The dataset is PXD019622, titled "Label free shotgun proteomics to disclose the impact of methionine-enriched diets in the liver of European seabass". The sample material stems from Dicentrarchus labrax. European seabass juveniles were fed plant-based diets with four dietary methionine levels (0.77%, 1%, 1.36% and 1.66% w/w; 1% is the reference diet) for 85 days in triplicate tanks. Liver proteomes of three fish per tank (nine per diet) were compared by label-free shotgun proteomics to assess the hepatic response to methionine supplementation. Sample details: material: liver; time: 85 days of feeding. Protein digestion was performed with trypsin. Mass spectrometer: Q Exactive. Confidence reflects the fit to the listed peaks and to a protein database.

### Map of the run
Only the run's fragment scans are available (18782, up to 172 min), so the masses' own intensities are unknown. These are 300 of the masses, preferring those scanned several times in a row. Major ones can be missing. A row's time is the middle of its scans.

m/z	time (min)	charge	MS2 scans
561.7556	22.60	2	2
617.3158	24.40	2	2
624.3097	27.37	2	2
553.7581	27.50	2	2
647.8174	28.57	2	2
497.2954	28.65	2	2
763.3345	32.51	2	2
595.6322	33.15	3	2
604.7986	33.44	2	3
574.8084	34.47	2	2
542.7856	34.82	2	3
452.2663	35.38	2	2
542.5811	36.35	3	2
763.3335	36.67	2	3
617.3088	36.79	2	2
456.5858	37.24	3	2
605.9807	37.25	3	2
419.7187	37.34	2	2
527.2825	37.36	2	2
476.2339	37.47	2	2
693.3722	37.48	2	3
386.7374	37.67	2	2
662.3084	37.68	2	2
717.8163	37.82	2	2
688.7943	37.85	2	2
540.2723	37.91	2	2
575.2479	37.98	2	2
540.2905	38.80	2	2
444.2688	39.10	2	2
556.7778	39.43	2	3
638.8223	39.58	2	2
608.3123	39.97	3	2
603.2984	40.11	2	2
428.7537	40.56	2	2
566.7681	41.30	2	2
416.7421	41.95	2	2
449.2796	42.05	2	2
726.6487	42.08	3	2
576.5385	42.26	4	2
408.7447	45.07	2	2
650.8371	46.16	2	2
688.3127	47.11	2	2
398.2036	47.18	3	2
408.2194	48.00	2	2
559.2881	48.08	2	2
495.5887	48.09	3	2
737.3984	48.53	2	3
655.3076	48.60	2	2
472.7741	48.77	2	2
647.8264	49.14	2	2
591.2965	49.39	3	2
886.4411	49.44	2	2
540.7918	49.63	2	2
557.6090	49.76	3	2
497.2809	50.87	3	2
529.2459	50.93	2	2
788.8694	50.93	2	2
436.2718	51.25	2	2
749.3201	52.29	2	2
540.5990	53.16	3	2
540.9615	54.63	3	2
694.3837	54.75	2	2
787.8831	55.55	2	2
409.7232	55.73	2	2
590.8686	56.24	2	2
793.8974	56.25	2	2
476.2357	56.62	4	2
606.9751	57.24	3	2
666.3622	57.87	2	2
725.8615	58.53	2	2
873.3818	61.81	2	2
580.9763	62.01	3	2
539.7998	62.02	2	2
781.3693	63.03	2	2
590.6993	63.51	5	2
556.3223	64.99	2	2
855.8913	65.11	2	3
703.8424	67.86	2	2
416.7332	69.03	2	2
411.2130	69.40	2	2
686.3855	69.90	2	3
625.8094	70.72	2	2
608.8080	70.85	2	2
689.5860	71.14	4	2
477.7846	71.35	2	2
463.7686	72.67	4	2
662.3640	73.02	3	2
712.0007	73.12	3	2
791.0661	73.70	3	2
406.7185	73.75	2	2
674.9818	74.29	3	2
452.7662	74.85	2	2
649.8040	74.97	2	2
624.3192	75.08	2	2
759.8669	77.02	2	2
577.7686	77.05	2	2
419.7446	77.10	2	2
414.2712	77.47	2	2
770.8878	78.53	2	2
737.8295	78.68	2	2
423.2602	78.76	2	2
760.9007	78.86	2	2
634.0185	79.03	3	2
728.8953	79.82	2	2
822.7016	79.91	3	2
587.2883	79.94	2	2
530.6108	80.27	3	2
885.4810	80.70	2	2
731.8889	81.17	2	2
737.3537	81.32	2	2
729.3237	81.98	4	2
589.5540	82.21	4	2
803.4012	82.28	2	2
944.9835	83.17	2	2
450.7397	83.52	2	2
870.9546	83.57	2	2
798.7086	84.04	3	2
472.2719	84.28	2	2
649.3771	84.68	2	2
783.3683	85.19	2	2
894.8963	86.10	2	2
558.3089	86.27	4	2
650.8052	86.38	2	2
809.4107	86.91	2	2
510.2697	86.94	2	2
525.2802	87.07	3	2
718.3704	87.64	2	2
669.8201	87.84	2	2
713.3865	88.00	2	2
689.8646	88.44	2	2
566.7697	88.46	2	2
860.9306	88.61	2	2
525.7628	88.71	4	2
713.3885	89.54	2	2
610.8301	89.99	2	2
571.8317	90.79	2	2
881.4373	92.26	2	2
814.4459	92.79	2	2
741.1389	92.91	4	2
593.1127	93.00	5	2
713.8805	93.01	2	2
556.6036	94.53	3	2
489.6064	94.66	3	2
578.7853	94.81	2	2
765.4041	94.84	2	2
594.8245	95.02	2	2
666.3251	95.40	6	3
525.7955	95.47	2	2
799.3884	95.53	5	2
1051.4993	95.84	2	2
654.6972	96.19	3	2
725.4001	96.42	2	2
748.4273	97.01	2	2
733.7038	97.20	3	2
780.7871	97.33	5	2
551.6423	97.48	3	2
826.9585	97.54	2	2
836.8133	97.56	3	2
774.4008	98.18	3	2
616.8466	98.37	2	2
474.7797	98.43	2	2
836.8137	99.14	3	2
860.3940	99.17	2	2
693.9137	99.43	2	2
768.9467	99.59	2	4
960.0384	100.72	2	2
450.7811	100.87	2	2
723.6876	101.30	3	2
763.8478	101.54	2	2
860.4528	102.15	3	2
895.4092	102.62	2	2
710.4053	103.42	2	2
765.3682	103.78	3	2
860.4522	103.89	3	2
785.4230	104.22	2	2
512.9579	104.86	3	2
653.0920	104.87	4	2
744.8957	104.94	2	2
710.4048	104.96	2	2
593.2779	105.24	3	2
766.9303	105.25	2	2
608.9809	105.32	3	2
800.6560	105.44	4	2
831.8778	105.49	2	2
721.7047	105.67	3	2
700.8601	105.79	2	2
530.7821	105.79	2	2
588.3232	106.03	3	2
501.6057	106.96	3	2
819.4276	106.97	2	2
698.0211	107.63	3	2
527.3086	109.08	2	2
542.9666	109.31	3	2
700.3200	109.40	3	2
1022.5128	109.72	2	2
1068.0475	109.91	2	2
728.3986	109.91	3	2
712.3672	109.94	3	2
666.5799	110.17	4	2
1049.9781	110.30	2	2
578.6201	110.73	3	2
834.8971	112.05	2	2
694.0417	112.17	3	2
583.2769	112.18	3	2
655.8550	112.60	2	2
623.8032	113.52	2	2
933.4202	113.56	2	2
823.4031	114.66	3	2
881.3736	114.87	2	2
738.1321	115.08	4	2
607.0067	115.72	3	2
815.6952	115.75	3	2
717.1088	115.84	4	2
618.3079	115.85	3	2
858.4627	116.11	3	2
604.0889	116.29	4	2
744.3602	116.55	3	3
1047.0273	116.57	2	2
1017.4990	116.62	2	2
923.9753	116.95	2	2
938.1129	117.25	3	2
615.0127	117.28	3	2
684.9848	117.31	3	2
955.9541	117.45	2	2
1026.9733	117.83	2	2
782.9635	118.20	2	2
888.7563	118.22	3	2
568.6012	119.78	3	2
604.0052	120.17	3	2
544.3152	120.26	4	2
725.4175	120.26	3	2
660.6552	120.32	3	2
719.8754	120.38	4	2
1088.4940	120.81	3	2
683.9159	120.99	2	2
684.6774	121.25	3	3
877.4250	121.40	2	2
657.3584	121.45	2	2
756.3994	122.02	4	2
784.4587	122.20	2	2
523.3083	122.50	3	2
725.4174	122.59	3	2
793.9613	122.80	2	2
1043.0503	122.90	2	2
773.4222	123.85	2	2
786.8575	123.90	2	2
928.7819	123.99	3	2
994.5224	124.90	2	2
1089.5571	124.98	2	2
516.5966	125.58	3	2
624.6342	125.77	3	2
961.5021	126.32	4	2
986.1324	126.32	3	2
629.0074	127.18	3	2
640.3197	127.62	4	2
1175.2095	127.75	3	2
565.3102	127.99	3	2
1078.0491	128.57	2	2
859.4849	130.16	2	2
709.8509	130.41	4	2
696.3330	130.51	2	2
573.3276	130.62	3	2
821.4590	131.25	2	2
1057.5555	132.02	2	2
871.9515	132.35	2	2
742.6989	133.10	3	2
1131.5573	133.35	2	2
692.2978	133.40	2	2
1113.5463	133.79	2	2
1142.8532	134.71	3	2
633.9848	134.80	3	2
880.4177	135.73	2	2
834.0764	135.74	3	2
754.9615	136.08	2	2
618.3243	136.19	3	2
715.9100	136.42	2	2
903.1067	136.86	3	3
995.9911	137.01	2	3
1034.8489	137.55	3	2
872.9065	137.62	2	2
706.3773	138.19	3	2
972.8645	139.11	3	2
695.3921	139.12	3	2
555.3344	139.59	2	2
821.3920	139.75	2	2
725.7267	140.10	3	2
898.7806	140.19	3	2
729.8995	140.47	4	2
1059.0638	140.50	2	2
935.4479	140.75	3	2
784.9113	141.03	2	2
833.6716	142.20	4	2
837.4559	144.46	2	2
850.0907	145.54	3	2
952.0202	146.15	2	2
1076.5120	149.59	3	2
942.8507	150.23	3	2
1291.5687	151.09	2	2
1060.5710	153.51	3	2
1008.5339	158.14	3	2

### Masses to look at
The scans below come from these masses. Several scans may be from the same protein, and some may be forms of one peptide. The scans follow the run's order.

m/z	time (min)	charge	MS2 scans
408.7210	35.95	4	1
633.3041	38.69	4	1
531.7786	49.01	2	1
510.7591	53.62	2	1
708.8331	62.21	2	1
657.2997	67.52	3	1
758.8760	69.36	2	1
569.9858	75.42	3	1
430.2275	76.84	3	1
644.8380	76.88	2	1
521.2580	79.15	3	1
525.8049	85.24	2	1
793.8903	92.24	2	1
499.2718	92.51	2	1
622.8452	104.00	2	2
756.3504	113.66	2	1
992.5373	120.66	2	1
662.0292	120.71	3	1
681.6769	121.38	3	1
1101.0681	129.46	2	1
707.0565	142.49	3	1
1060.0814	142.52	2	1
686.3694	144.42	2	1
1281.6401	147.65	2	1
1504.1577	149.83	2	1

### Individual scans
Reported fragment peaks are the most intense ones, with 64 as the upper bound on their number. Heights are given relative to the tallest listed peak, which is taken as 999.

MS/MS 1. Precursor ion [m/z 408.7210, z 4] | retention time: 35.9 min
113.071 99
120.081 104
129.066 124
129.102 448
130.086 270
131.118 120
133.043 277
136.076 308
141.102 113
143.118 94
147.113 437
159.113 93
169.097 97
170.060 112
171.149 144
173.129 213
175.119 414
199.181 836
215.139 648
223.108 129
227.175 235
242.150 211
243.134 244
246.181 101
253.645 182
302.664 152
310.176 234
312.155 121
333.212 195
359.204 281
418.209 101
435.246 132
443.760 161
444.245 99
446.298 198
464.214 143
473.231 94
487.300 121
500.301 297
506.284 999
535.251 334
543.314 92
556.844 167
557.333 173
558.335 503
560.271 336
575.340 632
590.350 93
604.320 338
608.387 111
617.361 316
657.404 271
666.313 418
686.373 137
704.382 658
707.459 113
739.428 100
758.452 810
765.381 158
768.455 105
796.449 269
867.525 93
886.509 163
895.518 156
Peptide: AGMQRPLLVC[Carbamidomethyl]PPHR
ID confidence: 0.90
Protein: Zgc:152830 (zgc:152830, A0A8C4IL49)
Peak annotations: b2 at 129.066, imm C(cam) at 133.043, y1 at 175.119, y4 2+ at 253.645, b6-H2O 2+ at 312.155, y4 at 506.284, y5 at 666.313, y6 at 765.381

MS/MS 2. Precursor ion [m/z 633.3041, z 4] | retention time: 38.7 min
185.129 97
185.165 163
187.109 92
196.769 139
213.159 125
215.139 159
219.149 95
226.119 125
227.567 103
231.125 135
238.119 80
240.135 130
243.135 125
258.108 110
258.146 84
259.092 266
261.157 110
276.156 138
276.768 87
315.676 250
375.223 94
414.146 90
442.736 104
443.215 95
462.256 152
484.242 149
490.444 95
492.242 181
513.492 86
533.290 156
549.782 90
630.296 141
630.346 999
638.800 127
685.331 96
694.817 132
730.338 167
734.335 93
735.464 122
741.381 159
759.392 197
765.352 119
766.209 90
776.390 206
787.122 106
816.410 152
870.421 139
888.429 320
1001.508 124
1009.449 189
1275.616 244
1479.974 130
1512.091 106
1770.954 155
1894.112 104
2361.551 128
Peptide: KVEKEEEEEEQAAIEEPASVEK
ID confidence: 0.90
Protein: 'Keratin, type II cytoskeletal 8' (KRT8, E6ZFH1)
Peak annotations: y2-H2O at 258.146, y2 at 276.156, y6 2+ at 315.676, y3 at 375.223, int AIEE at 443.215, y4 at 462.256, int PASVE at 484.242, b8-H2O 2+ at 492.242, y5 at 533.290, b10 2+ at 630.296, y6 at 630.346, y7-H2O at 741.381, y7 at 759.392, b13 2+ at 765.352, y8-H2O at 870.421, y8 at 888.429, y9 at 1001.508

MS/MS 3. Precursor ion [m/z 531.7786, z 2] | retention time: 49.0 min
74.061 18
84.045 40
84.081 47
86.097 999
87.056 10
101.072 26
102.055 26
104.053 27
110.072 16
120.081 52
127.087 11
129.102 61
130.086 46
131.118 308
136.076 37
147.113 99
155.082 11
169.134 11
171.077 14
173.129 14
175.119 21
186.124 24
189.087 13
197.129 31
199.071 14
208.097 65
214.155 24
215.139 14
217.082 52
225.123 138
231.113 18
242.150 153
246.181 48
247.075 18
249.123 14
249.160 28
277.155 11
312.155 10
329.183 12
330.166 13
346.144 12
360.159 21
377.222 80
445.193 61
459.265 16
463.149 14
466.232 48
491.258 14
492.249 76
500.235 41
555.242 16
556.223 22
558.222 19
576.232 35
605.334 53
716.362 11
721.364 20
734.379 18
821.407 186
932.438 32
Peptide: LQSEIDMVK
ID confidence: 0.99
Protein: 'Keratin, type II cytoskeletal 8' (KRT8, E6ZFH1)
Peak annotations: imm E-H2O at 84.045, imm K-NH3 at 84.081, imm L/I at 86.097, imm Q at 101.072, imm E at 102.055, imm M at 104.053, y1-H2O at 129.102, y1-NH3 at 130.086, y1 at 147.113, int SE-CO at 189.087, int SE-H2O at 199.071, a2 at 214.155, int SE at 217.082, b2-NH3 at 225.123, b2 at 242.150, y2 at 246.181, int DM at 247.075, b3-NH3 at 312.155, b3 at 329.183, int SEI at 330.166, int DMV at 346.144, int IDM at 360.159, y3 at 377.222, int SEID at 445.193, y8-H2O 2+ at 466.232, y4 at 492.249, y5 at 605.334, y6-H2O at 716.362, y6 at 734.379, y7 at 821.407, y8-NH3 at 932.438

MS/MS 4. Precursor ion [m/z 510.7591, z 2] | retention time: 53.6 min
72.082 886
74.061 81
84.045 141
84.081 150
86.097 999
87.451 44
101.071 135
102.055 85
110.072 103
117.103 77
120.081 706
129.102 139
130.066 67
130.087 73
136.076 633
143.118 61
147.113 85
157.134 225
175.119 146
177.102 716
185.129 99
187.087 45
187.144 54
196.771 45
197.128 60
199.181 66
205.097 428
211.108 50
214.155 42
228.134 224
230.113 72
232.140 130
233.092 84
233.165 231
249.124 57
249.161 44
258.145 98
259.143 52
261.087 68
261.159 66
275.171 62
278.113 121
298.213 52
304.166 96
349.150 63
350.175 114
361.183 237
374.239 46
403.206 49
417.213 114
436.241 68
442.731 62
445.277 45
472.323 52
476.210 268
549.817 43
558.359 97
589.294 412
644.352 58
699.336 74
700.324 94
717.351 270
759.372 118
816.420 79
Peptide: GFVQLDEGR
ID confidence: 0.99
Protein: Arginine--tRNA ligase, cytoplasmic (rars1, A0A8C4GW49)
Peak annotations: imm V at 72.082, imm E-H2O at 84.045, imm L/I at 86.097, imm Q at 101.071, imm E at 102.055, imm F at 120.081, y1 at 175.119, a2 at 177.102, b2-H2O at 187.087, b2 at 205.097, int VQ at 228.134, y2 at 232.140, b3 at 304.166, y6-H2O 2+ at 350.175, y3 at 361.183, y4 at 476.210, y5 at 589.294, y6-H2O at 699.336, y6-NH3 at 700.324, y6 at 717.351, y7 at 816.420

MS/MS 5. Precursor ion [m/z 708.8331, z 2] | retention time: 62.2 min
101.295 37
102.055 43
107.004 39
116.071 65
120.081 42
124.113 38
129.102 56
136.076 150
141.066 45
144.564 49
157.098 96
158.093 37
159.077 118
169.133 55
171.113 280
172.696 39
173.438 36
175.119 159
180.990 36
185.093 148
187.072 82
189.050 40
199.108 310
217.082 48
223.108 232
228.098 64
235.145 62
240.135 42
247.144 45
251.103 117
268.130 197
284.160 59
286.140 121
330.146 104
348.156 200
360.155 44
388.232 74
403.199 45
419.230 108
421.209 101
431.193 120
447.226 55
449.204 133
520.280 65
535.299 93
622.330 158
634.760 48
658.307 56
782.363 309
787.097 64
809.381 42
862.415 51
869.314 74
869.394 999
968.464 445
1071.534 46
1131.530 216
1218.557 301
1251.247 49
Peptide: TPSYVSC[Carbamidomethyl]SFGGVR
ID confidence: 0.99
Protein: 'Keratin, type II cytoskeletal 8' (KRT8, E6ZFH1)
Peak annotations: imm F at 120.081, int GV-CO at 129.102, imm Y at 136.076, int GV at 157.098, y1-NH3 at 158.093, a2 at 171.113, y1 at 175.119, int PS at 185.093, b2 at 199.108, int SY-CO at 223.108, int SY at 251.103, b3-H2O at 268.130, b3 at 286.140, int PSY-H2O at 330.146, int PSY at 348.156, y4 at 388.232, a4 at 421.209, b4-H2O at 431.193, int PSYV at 447.226, b4 at 449.204, y5 at 535.299, y6 at 622.330, y12 2+ at 658.307, y7 at 782.363, y8 at 869.394, y9 at 968.464, y10 at 1131.530, y11 at 1218.557

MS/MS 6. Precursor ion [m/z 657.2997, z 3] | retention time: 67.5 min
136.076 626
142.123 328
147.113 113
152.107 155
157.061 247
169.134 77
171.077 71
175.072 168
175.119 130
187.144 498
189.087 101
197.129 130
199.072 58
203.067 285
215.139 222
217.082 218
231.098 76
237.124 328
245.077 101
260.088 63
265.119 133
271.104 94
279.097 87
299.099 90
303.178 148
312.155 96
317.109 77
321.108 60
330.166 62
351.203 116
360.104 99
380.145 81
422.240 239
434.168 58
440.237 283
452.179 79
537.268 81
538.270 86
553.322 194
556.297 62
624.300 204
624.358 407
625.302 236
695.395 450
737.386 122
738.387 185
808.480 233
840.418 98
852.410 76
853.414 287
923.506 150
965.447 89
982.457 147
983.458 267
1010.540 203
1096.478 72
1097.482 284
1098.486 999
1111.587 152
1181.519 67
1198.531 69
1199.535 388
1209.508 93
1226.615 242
Peptide: SDGGYTYDTSDLAALHQR
ID confidence: 0.99
Protein: Arginine--tRNA ligase, cytoplasmic (rars1, A0A8C4GW49)
Peak annotations: imm Y at 136.076, a2 at 175.072, y1 at 175.119, b2 at 203.067, b3 at 260.088, b4-H2O at 299.099, y2 at 303.178, b4 at 317.109, int TYD at 380.145, y3 at 440.237, y4 at 553.322, y10 2+ at 556.297, y5 at 624.358, y6 at 695.395, y7 at 808.480, y8 at 923.506, y9 at 1010.540, y10 at 1111.587, y11 at 1226.615

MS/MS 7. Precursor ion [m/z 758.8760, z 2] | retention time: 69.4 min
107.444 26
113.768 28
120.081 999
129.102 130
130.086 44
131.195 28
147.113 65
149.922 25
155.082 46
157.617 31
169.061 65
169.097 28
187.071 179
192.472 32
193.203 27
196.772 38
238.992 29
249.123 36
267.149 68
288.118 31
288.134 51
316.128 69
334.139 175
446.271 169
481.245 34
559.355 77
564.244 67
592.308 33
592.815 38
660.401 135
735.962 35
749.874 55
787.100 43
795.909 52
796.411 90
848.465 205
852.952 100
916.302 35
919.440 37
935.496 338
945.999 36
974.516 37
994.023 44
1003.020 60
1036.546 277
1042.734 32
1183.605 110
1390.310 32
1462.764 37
Peptide: EGFFTSGMTLGNKK
ID confidence: 0.99
Protein: Profilin (LOC127349888, A0A8C4E2W3)
Peak annotations: imm F at 120.081, y1-H2O at 129.102, y1-NH3 at 130.086, y1 at 147.113, b2-H2O at 169.061, b2 at 187.071, int FT at 249.123, b3-H2O at 316.128, b3 at 334.139, y4 at 446.271, y5 at 559.355, b5-H2O at 564.244, y11 2+ at 592.308, y11 2+ M+1 at 592.815, y6 at 660.401, precursor-H2O 2+ at 749.874, y8 at 848.465, y9 at 935.496, y10 at 1036.546, y11 at 1183.605

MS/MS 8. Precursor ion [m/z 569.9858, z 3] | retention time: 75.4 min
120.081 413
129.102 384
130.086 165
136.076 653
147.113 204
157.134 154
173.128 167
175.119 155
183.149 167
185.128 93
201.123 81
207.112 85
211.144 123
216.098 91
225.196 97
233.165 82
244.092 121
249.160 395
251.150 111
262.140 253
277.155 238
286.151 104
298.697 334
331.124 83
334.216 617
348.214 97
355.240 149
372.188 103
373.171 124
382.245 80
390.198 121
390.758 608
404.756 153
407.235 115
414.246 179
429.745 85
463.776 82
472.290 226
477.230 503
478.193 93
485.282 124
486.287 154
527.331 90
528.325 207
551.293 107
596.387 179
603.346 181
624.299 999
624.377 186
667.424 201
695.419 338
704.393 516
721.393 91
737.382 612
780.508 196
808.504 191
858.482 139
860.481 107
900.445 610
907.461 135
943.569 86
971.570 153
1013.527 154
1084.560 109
Peptide: REKPLALYIFSQDK
ID confidence: 0.99
Protein: Aldehyde dehydrogenase (aldh3a2b, A0A8C4D9G3)
Peak annotations: imm F at 120.081, y1-H2O at 129.102, y1-NH3 at 130.086, imm Y at 136.076, y1 at 147.113, int LA-CO at 157.134, int PL-CO at 183.149, int LA at 185.128, int PL at 211.144, int SQ at 216.098, int QD at 244.092, int LY-CO at 249.160, y2 at 262.140, int LY at 277.155, b2 at 286.151, int SQD at 331.124, b6 2+ at 348.214, y3-H2O at 372.188, y3-NH3 at 373.171, y3 at 390.198, b7 2+ at 404.756, b3 at 414.246, y4 at 477.230, int FSQD at 478.193, b8 2+ at 486.287, a5 at 596.387, y5 at 624.299, b5 at 624.377, a6 at 667.424, b6 at 695.419, y6 at 737.382, a7 at 780.508, b7 at 808.504, y7 at 900.445, a8 at 943.569, b8 at 971.570, y8 at 1013.527, y9 at 1084.560

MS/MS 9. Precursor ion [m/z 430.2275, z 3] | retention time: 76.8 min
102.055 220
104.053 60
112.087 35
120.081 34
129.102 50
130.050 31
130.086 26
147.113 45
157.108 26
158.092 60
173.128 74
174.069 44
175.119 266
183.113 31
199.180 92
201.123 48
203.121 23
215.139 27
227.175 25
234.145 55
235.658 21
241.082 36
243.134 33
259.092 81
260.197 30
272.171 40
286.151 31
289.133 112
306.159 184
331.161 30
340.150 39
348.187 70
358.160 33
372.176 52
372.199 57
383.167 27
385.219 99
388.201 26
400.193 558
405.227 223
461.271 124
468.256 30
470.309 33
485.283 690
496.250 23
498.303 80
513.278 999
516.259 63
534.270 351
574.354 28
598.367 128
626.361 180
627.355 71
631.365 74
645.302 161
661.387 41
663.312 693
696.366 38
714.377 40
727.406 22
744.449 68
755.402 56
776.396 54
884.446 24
Peptide: RENLLEEVMR
ID confidence: 0.99
Protein: 4-aminobutyrate aminotransferase, mitochondrial (abat, A0A8C4DWR6)
Peak annotations: imm E at 102.055, imm M at 104.053, imm R-NH3 at 112.087, y1-H2O at 157.108, y1-NH3 at 158.092, y1 at 175.119, int LL-CO at 199.180, int LE-CO at 215.139, int LL at 227.175, int EE-H2O at 241.082, int LE at 243.134, int EE at 259.092, b2 at 286.151, y2-NH3 at 289.133, y2 at 306.159, int EEV-H2O at 340.150, int EEV at 358.160, int LEE at 372.176, a3 at 372.199, b3-NH3 at 383.167, y3-NH3 at 388.201, b3 at 400.193, y3 at 405.227, a4 at 485.283, b4-NH3 at 496.250, b4 at 513.278, y4-H2O at 516.259, y4 at 534.270, a5 at 598.367, b5 at 626.361, y5-H2O at 645.302, y5 at 663.312, a6 at 727.406, b6 at 755.402, y6 at 776.396, b7 at 884.446

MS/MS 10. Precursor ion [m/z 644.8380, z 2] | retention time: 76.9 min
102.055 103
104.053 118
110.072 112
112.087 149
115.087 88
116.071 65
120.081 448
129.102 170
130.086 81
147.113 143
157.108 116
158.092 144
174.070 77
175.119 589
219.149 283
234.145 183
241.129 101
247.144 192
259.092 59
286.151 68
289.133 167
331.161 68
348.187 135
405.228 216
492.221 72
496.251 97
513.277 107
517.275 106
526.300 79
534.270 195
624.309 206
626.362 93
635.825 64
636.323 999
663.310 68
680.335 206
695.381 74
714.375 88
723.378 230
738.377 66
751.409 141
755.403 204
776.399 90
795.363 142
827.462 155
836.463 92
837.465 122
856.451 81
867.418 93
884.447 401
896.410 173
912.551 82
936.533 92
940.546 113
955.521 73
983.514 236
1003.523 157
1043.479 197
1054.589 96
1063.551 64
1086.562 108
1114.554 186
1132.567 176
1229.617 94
Same neutral mass as scan 9, in a different charge state and at about the same time. Shared peaks include scan 9's b5, b6, b7, y1, y3, y4, y5 and y6.
Peptide: RENLLEEVMR
ID confidence: 0.99
Protein: 4-aminobutyrate aminotransferase, mitochondrial (abat, A0A8C4DWR6)
Peak annotations: imm E at 102.055, imm M at 104.053, imm R-NH3 at 112.087, y1-H2O at 157.108, y1-NH3 at 158.092, y1 at 175.119, int EE at 259.092, b2 at 286.151, y2-NH3 at 289.133, y3 at 405.228, b4-NH3 at 496.251, b4 at 513.277, y4 at 534.270, b5 at 626.362, precursor-NH3 2+ at 636.323, y5 at 663.310, b6-NH3 at 738.377, b6 at 755.403, y6 at 776.399, a7 at 856.451, b7-NH3 at 867.418, b7 at 884.447, a8 at 955.521, b8 at 983.514, y8 at 1003.523, a9 at 1086.562, b9 at 1114.554, y9 at 1132.567

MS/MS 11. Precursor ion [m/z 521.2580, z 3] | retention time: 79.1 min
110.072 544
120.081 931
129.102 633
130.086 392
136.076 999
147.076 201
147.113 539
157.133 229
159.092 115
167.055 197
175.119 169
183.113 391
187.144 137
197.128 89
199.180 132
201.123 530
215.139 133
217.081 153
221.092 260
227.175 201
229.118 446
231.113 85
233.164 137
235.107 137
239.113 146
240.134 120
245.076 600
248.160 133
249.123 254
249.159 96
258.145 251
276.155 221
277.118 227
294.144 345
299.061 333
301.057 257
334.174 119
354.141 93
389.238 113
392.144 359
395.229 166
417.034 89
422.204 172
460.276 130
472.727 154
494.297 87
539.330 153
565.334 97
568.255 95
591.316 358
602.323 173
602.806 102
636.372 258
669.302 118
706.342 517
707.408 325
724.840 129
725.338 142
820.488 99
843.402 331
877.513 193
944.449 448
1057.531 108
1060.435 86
Peptide: no reliable match

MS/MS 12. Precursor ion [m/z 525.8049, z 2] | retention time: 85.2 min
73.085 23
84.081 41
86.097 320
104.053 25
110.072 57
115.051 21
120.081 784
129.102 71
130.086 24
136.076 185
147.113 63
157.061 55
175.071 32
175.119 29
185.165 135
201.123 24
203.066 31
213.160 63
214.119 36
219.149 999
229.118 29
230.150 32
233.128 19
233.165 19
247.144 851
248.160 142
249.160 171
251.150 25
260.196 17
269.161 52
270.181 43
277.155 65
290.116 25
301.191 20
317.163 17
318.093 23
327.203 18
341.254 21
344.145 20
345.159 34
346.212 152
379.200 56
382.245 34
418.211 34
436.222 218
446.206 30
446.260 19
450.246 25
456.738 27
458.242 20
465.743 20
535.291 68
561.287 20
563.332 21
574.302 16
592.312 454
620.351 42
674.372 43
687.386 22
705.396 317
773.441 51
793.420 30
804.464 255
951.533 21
Peptide: VFVIGVGMTK
ID confidence: 0.99
Protein: Sterol carrier protein 2 (scp2a, A0A8P4K8Q8)
Peak annotations: imm K-NH3 at 84.081, imm L/I at 86.097, imm M at 104.053, imm F at 120.081, y1-H2O at 129.102, y1-NH3 at 130.086, y1 at 147.113, int VI-CO at 185.165, int VI at 213.160, int GVG at 214.119, a2 at 219.149, y2-H2O at 230.150, b2 at 247.144, y2 at 248.160, int VIG at 270.181, int GMT at 290.116, int IGVG at 327.203, int GVGM at 345.159, b3 at 346.212, y3 at 379.200, y4-H2O at 418.211, y4 at 436.222, y5 at 535.291, y6-H2O at 574.302, y6 at 592.312, y7-H2O at 687.386, y7 at 705.396, y8 at 804.464, y9 at 951.533

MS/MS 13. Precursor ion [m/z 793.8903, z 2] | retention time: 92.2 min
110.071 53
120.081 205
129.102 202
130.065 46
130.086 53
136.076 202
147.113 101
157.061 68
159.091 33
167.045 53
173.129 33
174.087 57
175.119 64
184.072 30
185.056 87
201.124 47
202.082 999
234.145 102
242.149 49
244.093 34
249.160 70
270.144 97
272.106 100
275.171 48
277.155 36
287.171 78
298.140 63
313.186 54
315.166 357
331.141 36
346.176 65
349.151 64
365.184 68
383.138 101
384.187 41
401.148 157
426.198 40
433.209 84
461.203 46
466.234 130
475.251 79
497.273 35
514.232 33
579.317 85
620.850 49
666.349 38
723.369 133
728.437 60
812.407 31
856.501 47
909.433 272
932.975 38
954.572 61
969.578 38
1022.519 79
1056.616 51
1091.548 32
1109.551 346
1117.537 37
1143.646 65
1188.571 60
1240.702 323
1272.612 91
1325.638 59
Peptide: SNLYSLDAGSLTMSK
ID confidence: 0.99
Protein: UTP--glucose-1-phosphate uridylyltransferase (LOC127355046, A0A8P4GLJ1)
Peak annotations: y1-H2O at 129.102, y1-NH3 at 130.086, imm Y at 136.076, y1 at 147.113, int SL-CO at 173.129, a2 at 174.087, b2-H2O at 184.072, b2-NH3 at 185.056, int SL at 201.124, b2 at 202.082, y2 at 234.145, int DAG at 244.093, int LY-CO at 249.160, int LY at 277.155, a3 at 287.171, b3-NH3 at 298.140, b3 at 315.166, int LTM at 346.176, y3 at 365.184, int SLTM at 433.209, b4-NH3 at 461.203, y4 at 466.234, y5 at 579.317, y6 at 666.349, y7 at 723.369, y9 at 909.433, y10 at 1022.519, y11-H2O at 1091.548, y11 at 1109.551, y12 at 1272.612

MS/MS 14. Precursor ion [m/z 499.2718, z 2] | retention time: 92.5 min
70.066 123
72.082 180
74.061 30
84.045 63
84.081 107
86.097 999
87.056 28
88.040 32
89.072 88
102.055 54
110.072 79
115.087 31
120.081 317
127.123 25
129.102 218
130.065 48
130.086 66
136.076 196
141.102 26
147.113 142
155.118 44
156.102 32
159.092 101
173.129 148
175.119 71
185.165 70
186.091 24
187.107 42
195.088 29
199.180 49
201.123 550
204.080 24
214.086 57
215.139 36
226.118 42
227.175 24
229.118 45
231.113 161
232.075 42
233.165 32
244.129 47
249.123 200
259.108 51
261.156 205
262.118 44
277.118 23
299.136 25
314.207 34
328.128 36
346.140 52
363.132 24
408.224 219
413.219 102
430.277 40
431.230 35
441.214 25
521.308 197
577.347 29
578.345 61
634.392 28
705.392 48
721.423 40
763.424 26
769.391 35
Peptide: EFSIIFNK
ID confidence: 0.99
Protein: Frataxin, mitochondrial (fxn, A0A8P4KC97)
Peak annotations: imm E-H2O at 84.045, imm K-NH3 at 84.081, imm L/I at 86.097, imm N at 87.056, a1 at 102.055, imm F at 120.081, y1-H2O at 129.102, y1-NH3 at 130.086, y1 at 147.113, int SI-CO at 173.129, int II-CO at 199.180, int SI at 201.123, int II at 227.175, y2-NH3 at 244.129, a2 at 249.123, b2-H2O at 259.108, y2 at 261.156, int FN at 262.118, b2 at 277.118, int SII at 314.207, b3-H2O at 346.140, y3 at 408.224, y4 at 521.308, y5 at 634.392, y6 at 721.423

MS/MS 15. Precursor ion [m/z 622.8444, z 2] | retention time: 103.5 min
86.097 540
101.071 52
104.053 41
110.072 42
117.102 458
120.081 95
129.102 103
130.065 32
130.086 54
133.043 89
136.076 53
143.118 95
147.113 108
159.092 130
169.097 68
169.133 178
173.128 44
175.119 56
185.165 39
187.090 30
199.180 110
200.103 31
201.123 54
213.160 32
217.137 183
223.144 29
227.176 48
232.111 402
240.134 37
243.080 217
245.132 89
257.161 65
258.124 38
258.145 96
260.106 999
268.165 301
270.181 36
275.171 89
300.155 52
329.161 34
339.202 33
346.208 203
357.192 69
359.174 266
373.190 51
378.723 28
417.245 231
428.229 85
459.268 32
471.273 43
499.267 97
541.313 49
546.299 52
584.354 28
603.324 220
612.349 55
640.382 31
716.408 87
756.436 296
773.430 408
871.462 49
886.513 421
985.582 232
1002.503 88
Peptide: VC[Carbamidomethyl]VLGLWAAQK
ID confidence: 0.99
Protein: Zgc:152830 (zgc:152830, A0A8C4IL49)
Peak annotations: imm L/I at 86.097, imm Q at 101.071, y1-H2O at 129.102, y1-NH3 at 130.086, imm C(cam) at 133.043, y1 at 147.113, imm W at 159.092, int VL-CO at 185.165, int AQ at 200.103, int VL at 213.160, a2 at 232.111, y2-H2O at 257.161, int WA at 258.124, y2-NH3 at 258.145, b2 at 260.106, int VLG at 270.181, y2 at 275.171, int WAA at 329.161, y3 at 346.208, int GLW at 357.192, b3 at 359.174, int C[Carbamidomethyl]VL at 373.190, y4 at 417.245, int GLWA at 428.229, y5 at 603.324, y6 at 716.408, y7 at 773.430, y8 at 886.513, y9 at 985.582
Likely interfering peptide: LMMDPLSGLNR (2+, m/z 623.82): y1 at 175.119, b2 at 245.132, y4 at 459.268, y5 at 546.299, y7 at 756.436, y8 at 871.462, y9 at 1002.503

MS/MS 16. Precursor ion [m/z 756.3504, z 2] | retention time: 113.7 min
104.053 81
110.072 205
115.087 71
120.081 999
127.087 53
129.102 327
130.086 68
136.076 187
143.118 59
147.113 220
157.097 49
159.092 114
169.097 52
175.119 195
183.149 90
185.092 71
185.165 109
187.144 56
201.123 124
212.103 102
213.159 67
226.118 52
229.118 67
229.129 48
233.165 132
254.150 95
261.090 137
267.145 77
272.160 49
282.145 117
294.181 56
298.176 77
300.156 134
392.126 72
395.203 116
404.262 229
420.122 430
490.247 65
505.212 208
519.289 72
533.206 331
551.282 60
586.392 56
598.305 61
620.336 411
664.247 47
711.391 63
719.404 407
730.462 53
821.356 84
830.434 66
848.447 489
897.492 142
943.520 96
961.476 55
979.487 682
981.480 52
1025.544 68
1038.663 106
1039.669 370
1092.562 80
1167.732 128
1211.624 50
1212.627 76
Peptide: C[Pyro-carbamidomethyl]EFIMEVTDKTR
ID confidence: 0.70
Protein: UTP--glucose-1-phosphate uridylyltransferase (LOC127355046, A0A8P4GLJ1), if the peptide is right
Peak annotations: imm M at 104.053, imm F at 120.081, y1 at 175.119, int VT at 201.123, int EV at 229.118, int ME at 261.090, a3 at 392.126, y3 at 404.262, b3 at 420.122, y8 2+ at 490.247, a4 at 505.212, y4 at 519.289, b4 at 533.206, y5 at 620.336, b5 at 664.247, y6 at 719.404, y7-H2O at 830.434, y7 at 848.447, y8-H2O at 961.476, y8 at 979.487, y9 at 1092.562

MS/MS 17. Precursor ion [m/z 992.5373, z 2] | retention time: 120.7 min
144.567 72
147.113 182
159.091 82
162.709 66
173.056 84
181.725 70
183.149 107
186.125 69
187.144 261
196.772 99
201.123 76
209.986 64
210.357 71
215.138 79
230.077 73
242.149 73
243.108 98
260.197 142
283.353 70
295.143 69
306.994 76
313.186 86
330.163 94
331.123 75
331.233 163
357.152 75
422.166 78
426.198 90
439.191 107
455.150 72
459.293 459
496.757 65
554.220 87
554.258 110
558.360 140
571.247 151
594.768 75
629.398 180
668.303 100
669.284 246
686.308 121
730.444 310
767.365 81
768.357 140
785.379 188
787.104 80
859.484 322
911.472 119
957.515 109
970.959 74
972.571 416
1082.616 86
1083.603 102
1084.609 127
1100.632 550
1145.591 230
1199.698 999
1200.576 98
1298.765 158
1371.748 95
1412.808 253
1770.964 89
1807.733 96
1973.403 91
Peptide: TLDGGQNVVQLETAVGAAIK
ID confidence: 0.99
Protein: a variant or close relative of UTP--glucose-1-phosphate uridylyltransferase (LOC127355046, A0A8P4GLJ1)
Peak annotations: y1 at 147.113, int DG at 173.056, a2 at 187.144, b2 at 215.138, int DGG at 230.077, int QL at 242.149, int QN at 243.108, y2 at 260.197, int NVV at 313.186, b3 at 330.163, y3 at 331.233, int GGQN at 357.152, b5-H2O at 426.198, y5 at 459.293, b6-H2O at 554.258, y6 at 558.360, y7 at 629.398, b7-H2O at 668.303, b7-NH3 at 669.284, b7 at 686.308, y8 at 730.444, b8-H2O at 767.365, b8-NH3 at 768.357, b8 at 785.379, y9 at 859.484, y10 at 972.571, y11-H2O at 1082.616, y11-NH3 at 1083.603, y11-NH3 M+1 at 1084.609, y11 at 1100.632, y12 at 1199.698, y13 at 1298.765, y14 at 1412.808

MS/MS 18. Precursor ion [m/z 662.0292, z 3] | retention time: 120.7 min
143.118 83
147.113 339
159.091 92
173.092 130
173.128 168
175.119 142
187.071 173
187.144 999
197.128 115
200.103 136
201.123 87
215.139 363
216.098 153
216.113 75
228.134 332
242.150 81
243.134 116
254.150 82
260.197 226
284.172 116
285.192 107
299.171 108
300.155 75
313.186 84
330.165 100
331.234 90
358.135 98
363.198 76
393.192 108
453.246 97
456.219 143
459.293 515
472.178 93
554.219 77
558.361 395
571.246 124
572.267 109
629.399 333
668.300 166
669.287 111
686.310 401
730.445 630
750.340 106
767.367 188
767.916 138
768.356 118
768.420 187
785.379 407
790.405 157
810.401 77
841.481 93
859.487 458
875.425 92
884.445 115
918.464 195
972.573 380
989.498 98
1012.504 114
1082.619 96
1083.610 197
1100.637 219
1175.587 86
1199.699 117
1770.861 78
Same neutral mass as scan 17, at another charge and at about the same time. Recurring here: that scan's y5, y6, y7, y8, y9, y10, y11 and y12.
Peptide: TLDGGQNVVQLETAVGAAIK
ID confidence: 0.99
Protein: a variant or close relative of UTP--glucose-1-phosphate uridylyltransferase (LOC127355046, A0A8P4GLJ1)
Peak annotations: y1 at 147.113, int TA at 173.092, a2 at 187.144, b2-H2O at 197.128, int GAA at 200.103, b2 at 215.139, int VQ at 228.134, int QL at 242.150, int LE at 243.134, y2 at 260.197, int AVGA at 299.171, int NVV at 313.186, b3 at 330.165, y3 at 331.234, int DGGQ at 358.135, y5 at 459.293, y6 at 558.361, b6 at 572.267, y7 at 629.399, b7-H2O at 668.300, b7-NH3 at 669.287, b7 at 686.310, y8 at 730.445, b8-H2O at 767.367, b8-NH3 at 768.356, b8 at 785.379, y9-H2O at 841.481, y9 at 859.487, b9 at 884.445, y10 at 972.573, b10 at 1012.504, y11-H2O at 1082.619, y11-NH3 at 1083.610, y11 at 1100.637, y12 at 1199.699

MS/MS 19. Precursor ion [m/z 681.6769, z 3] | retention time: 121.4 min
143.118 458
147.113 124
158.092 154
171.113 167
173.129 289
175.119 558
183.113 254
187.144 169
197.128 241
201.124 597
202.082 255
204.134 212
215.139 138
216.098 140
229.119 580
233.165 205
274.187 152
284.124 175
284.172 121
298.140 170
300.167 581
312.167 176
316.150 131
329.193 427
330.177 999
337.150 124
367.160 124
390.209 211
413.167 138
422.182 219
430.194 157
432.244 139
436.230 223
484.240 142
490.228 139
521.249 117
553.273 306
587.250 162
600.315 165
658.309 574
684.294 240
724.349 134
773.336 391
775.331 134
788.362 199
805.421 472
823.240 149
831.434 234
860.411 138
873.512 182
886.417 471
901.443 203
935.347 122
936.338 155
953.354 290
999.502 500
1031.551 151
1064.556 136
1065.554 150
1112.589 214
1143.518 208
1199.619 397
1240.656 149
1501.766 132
Peptide: LDSNLDSVSLLLDHVC[Carbamidomethyl]SR
ID confidence: 0.99
Protein: WD repeat-containing protein 26 (wdr26b, A0A8C4EUI4)
Peak annotations: y1-NH3 at 158.092, y1 at 175.119, a2 at 201.124, b2 at 229.119, b3-H2O at 298.140, b3 at 316.150, b4-NH3 at 413.167, y3 at 422.182, b4 at 430.194, y4 at 521.249, y10 2+ at 600.315, b6 at 658.309, y6 at 773.336, y7 at 886.417, y8 at 999.502, y9 at 1112.589, y10 at 1199.619

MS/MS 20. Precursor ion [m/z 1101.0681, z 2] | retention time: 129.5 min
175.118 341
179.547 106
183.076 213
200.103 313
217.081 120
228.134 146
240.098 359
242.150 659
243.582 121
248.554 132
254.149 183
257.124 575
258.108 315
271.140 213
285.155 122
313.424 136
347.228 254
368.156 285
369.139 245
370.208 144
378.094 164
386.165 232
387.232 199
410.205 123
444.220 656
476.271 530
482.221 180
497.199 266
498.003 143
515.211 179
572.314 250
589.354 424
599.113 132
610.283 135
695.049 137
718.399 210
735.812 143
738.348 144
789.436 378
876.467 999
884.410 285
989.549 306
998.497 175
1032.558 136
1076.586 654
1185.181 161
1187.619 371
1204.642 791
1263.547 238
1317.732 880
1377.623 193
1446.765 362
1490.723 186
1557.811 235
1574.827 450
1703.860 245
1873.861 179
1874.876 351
Peptide: LQQQEQEIQSLSAEIESLK
ID confidence: 0.99
Protein: Arginine--tRNA ligase, cytoplasmic (rars1, A0A8C4GW49)
Peak annotations: int ES at 217.081, int QE-H2O at 240.098, b2 at 242.150, int QQ at 257.124, int QE at 258.108, y3 at 347.228, int QQE-H2O at 368.156, b3 at 370.208, int QQE at 386.165, y4 at 476.271, int QEQE at 515.211, y5 at 589.354, b5-NH3 at 610.283, y6 at 718.399, b6-NH3 at 738.348, y7 at 789.436, y8 at 876.467, b7 at 884.410, y9 at 989.549, y10 at 1076.586, y11-NH3 at 1187.619, y11 at 1204.642, y12 at 1317.732, y13 at 1446.765, y14-NH3 at 1557.811, y14 at 1574.827, y15 at 1703.860

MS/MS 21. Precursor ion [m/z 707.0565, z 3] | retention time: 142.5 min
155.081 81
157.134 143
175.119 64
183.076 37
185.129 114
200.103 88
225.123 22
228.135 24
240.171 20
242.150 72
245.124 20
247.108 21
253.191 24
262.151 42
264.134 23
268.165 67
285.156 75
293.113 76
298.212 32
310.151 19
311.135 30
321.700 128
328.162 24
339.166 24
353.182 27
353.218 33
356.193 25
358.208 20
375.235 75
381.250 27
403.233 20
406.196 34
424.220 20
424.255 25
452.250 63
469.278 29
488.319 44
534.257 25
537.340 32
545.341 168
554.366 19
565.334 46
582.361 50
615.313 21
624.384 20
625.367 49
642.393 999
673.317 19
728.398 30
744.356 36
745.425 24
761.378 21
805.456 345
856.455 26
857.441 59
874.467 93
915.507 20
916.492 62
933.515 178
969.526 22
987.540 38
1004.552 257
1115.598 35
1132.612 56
Peptide: ALLNGLYELQAQYPGILSR
ID confidence: 0.99
Protein: 4-aminobutyrate aminotransferase, mitochondrial (abat, A0A8C4DWR6)
Peak annotations: int PG at 155.081, a2 at 157.134, y1 at 175.119, b2 at 185.129, int QA at 200.103, int LN at 228.135, int LQ at 242.150, y2-NH3 at 245.124, y2 at 262.151, int PGI at 268.165, int LNG at 285.156, int YE at 293.113, b3 at 298.212, y6 2+ at 321.700, int QAQ at 328.162, y3-NH3 at 358.208, y3 at 375.235, int PGIL at 381.250, y7 2+ at 403.233, int LYE at 406.196, b5-NH3 at 452.250, b5 at 469.278, y4 at 488.319, int YELQ at 534.257, y5 at 545.341, a6 at 554.366, b6-NH3 at 565.334, b6 at 582.361, y6-H2O at 624.384, y6-NH3 at 625.367, y6 at 642.393, b7-NH3 at 728.398, b7 at 745.425, y7 at 805.456, b8-H2O at 856.455, b8-NH3 at 857.441, b8 at 874.467, y8-H2O at 915.507, y8-NH3 at 916.492, y8 at 933.515, y9 at 1004.552, y10 at 1132.612

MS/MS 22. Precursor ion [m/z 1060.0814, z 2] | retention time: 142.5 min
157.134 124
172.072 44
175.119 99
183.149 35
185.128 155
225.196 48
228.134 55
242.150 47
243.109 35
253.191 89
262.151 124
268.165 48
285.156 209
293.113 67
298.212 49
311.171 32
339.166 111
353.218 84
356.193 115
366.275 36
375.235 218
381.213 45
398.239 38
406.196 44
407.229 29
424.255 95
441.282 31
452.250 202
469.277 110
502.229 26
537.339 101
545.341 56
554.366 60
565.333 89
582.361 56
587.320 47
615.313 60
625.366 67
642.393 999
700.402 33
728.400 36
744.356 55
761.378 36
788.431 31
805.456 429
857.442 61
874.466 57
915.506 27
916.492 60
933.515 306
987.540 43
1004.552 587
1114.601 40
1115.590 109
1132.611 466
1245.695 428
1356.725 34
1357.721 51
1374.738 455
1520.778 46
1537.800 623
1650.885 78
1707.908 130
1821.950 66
Same neutral mass as scan 21, in a different charge state and at about the same time. Shared peaks include that scan's y2, y3, y5, y6, y7, y8, y9 and y10.
Peptide: ALLNGLYELQAQYPGILSR
ID confidence: 0.99
Protein: 4-aminobutyrate aminotransferase, mitochondrial (abat, A0A8C4DWR6)
Peak annotations: a2 at 157.134, int NG at 172.072, y1 at 175.119, b2 at 185.128, int LN at 228.134, int LQ at 242.150, y2 at 262.151, int PGI at 268.165, int LNG at 285.156, int YE at 293.113, b3 at 298.212, y3 at 375.235, int LLNG at 398.239, int LYE at 406.196, a5 at 441.282, b5-NH3 at 452.250, b5 at 469.277, y5 at 545.341, a6 at 554.366, b6-NH3 at 565.333, b6 at 582.361, y6-NH3 at 625.366, y6 at 642.393, b7-NH3 at 728.400, y7-NH3 at 788.431, y7 at 805.456, b8-NH3 at 857.442, b8 at 874.466, y8-H2O at 915.506, y8-NH3 at 916.492, y8 at 933.515, y9 at 1004.552, y10-H2O at 1114.601, y10 at 1132.611, y11 at 1245.695, y12-H2O at 1356.725, y12-NH3 at 1357.721, y12 at 1374.738, y13-NH3 at 1520.778, y13 at 1537.800, y14 at 1650.885, y15 at 1707.908, y16 at 1821.950

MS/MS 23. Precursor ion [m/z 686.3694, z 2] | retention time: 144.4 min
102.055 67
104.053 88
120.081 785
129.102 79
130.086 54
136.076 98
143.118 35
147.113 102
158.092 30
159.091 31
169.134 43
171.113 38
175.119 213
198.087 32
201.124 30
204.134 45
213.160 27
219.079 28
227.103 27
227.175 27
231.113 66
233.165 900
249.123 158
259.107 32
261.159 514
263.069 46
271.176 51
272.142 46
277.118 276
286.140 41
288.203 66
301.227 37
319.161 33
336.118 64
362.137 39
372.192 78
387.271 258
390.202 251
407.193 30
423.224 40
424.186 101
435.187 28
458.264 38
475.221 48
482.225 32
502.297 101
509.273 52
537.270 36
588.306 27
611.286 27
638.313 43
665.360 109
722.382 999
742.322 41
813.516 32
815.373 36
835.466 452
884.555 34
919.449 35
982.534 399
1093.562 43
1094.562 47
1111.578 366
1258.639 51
Peptide: LFEFLGYDVLR
ID confidence: 0.99
Protein: Arginine--tRNA ligase, cytoplasmic (rars1, A0A8C4GW49)
Peak annotations: imm E at 102.055, imm F at 120.081, imm Y at 136.076, int LG-CO at 143.118, y1-NH3 at 158.092, int LG at 171.113, y1 at 175.119, int VL at 213.160, a2 at 233.165, int FE-CO at 249.123, int FE-H2O at 259.107, b2 at 261.159, y2-NH3 at 271.176, int FE at 277.118, y2 at 288.203, int GYD at 336.118, b3-H2O at 372.192, y3 at 387.271, b3 at 390.202, int FEF at 424.186, int GYDV at 435.187, y4 at 502.297, a4 at 509.273, b4 at 537.270, y5 at 665.360, y6 at 722.382, y7 at 835.466, y8 at 982.534, y9-H2O at 1093.562, y9-H2O M+1 at 1094.562, y9 at 1111.578, y10 at 1258.639

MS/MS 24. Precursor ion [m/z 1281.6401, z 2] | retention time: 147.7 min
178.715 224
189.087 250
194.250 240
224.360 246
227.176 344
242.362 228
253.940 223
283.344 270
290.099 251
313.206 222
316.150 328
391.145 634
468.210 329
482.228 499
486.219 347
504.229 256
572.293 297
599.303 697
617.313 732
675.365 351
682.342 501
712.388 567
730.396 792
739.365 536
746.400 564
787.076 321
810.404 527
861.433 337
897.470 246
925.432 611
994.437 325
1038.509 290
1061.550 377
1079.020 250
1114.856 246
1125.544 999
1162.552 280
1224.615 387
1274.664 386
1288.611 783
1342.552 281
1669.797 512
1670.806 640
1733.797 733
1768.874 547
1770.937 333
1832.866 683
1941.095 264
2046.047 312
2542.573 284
Peptide: TSSDLLLVMSNLYSLDAGSLTM[Oxidation]SK
ID confidence: 0.99
Protein: UTP--glucose-1-phosphate uridylyltransferase (LOC127355046, A0A8P4GLJ1)
Peak annotations: b2 at 189.087, int LL at 227.176, int SSD at 290.099, int SDL at 316.150, b4 at 391.145, y4 at 482.228, b5-H2O at 486.219, b5 at 504.229, b6-H2O at 599.303, b6 at 617.313, y7-CH4SO at 675.365, y6 at 682.342, b7-H2O at 712.388, b7 at 730.396, y7 at 739.365, y8-CH4SO at 746.400, y8 at 810.404, y9-CH4SO at 861.433, y9 at 925.432, y10 at 1038.509, y11-CH4SO at 1061.550, y11 at 1125.544, y12-CH4SO at 1224.615, b12 at 1274.664, y12 at 1288.611, y16-CH4SO at 1669.797, y16-CH4SO M+1 at 1670.806, y16 at 1733.797, y17-CH4SO at 1768.874, y17 at 1832.866

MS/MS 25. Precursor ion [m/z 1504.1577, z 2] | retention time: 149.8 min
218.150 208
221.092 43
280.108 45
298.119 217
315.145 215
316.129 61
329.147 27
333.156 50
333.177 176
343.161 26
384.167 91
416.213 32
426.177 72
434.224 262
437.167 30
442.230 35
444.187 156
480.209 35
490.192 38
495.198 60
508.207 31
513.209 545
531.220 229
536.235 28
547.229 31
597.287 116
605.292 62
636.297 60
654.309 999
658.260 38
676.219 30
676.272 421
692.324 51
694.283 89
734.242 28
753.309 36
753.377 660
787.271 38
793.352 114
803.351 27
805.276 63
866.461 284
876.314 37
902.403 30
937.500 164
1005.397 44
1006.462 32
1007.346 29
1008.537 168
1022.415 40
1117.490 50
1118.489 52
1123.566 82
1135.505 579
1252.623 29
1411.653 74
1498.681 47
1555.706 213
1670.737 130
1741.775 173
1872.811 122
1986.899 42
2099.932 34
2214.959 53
Peptide: [Acetyl]-SWQSYVDNLMADGSC[Carbamidomethyl]QDAAIVGYTDAK
ID confidence: 0.99
Protein: Profilin (LOC127349888, A0A8C4E2W3)
Peak annotations: y2 at 218.150, int GY at 221.092, b2-H2O at 298.119, int WQ at 315.145, b2 at 316.129, int VDN at 329.147, y3 at 333.177, int DNL at 343.161, y4-H2O at 416.213, b3-H2O at 426.177, y4 at 434.224, int GYTD at 437.167, int VDNL at 442.230, b3 at 444.187, b4-H2O at 513.209, b4 at 531.220, y5 at 597.287, y6-H2O at 636.297, y6 at 654.309, b5-H2O at 676.272, b5 at 694.283, y7 at 753.377, b6 at 793.352, y8 at 866.461, y9 at 937.500, b8-NH3 at 1005.397, y10 at 1008.537, b8 at 1022.415, b9-H2O at 1117.490, b9-NH3 at 1118.489, y11 at 1123.566, b9 at 1135.505, y13 at 1411.653, y14 at 1498.681, y15 at 1555.706, y16 at 1670.737, y17 at 1741.775, y18 at 1872.811, y20 at 2099.932, y21 at 2214.959

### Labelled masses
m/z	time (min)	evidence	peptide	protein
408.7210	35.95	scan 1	AGMQRPLLVC[Carbamidomethyl]PPHR	Zgc:152830 (A0A8C4IL49)
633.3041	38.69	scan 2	KVEKEEEEEEQAAIEEPASVEK	KRT8
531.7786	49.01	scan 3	LQSEIDMVK	KRT8
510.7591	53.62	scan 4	GFVQLDEGR	rars1
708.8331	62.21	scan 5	TPSYVSC[Carbamidomethyl]SFGGVR	KRT8
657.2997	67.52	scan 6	SDGGYTYDTSDLAALHQR	rars1
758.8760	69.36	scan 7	EGFFTSGMTLGNKK	Profilin (A0A8C4E2W3)
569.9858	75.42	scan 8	REKPLALYIFSQDK	aldh3a2b
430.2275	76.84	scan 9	RENLLEEVMR	abat
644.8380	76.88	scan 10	RENLLEEVMR	abat
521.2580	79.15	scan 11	unassigned	-
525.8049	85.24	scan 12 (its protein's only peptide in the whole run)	VFVIGVGMTK	scp2a (rests on one peptide)
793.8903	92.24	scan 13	SNLYSLDAGSLTMSK	UTP--glucose-1-phosphate uridylyltransferase (A0A8P4GLJ1)
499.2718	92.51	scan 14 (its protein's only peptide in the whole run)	EFSIIFNK	fxn (rests on one peptide)
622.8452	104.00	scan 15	VC[Carbamidomethyl]VLGLWAAQK	Zgc:152830 (A0A8C4IL49)
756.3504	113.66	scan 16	C[Pyro-carbamidomethyl]EFIMEVTDKTR (uncertain)	UTP--glucose-1-phosphate uridylyltransferase (A0A8P4GLJ1), if the peptide is right
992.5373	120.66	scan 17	TLDGGQNVVQLETAVGAAIK	a variant or close relative of UTP--glucose-1-phosphate uridylyltransferase (A0A8P4GLJ1)
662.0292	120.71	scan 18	TLDGGQNVVQLETAVGAAIK	a variant or close relative of UTP--glucose-1-phosphate uridylyltransferase (A0A8P4GLJ1)
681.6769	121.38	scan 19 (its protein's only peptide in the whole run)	LDSNLDSVSLLLDHVC[Carbamidomethyl]SR	wdr26b (rests on one peptide)
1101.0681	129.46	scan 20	LQQQEQEIQSLSAEIESLK	rars1
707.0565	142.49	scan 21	ALLNGLYELQAQYPGILSR	abat
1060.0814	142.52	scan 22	ALLNGLYELQAQYPGILSR	abat
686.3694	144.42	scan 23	LFEFLGYDVLR	rars1
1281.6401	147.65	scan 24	TSSDLLLVMSNLYSLDAGSLTM[Oxidation]SK	UTP--glucose-1-phosphate uridylyltransferase (A0A8P4GLJ1)
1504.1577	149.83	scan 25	[Acetyl]-SWQSYVDNLMADGSC[Carbamidomethyl]QDAAIVGYTDAK	Profilin (A0A8C4E2W3)

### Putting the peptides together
- Scans 1 and 15: 2 peptides of Zgc:152830 (zgc:152830, A0A8C4IL49). These scans cover residues 102-115 and 150-160 of its 517 residues.
- Scans 2, 3 and 5: 3 peptides of 'Keratin, type II cytoskeletal 8' (KRT8, E6ZFH1). These scans cover residues 360-368, 471-483 and 520-541 of its 557 residues.
- Scans 4, 6, 20 and 23: 4 peptides of Arginine--tRNA ligase, cytoplasmic (rars1, A0A8C4GW49). These scans cover residues 42-60, 254-264, 383-391 and 408-425 of its 690 residues.
- Scans 7 and 25: 2 peptides of Profilin (LOC127349888, A0A8C4E2W3). These scans cover residues 2-28 and 56-69 of its 139 residues.
- Scans 9, 10, 21 and 22: 2 peptides of 4-aminobutyrate aminotransferase, mitochondrial (abat, A0A8C4DWR6). These scans cover residues 403-412 and 416-434 of its 502 residues.
- Scans 13, 17, 18 and 24: 3 peptides of UTP--glucose-1-phosphate uridylyltransferase (LOC127355046, A0A8P4GLJ1) or of its close relatives. Scan 16 may belong here too.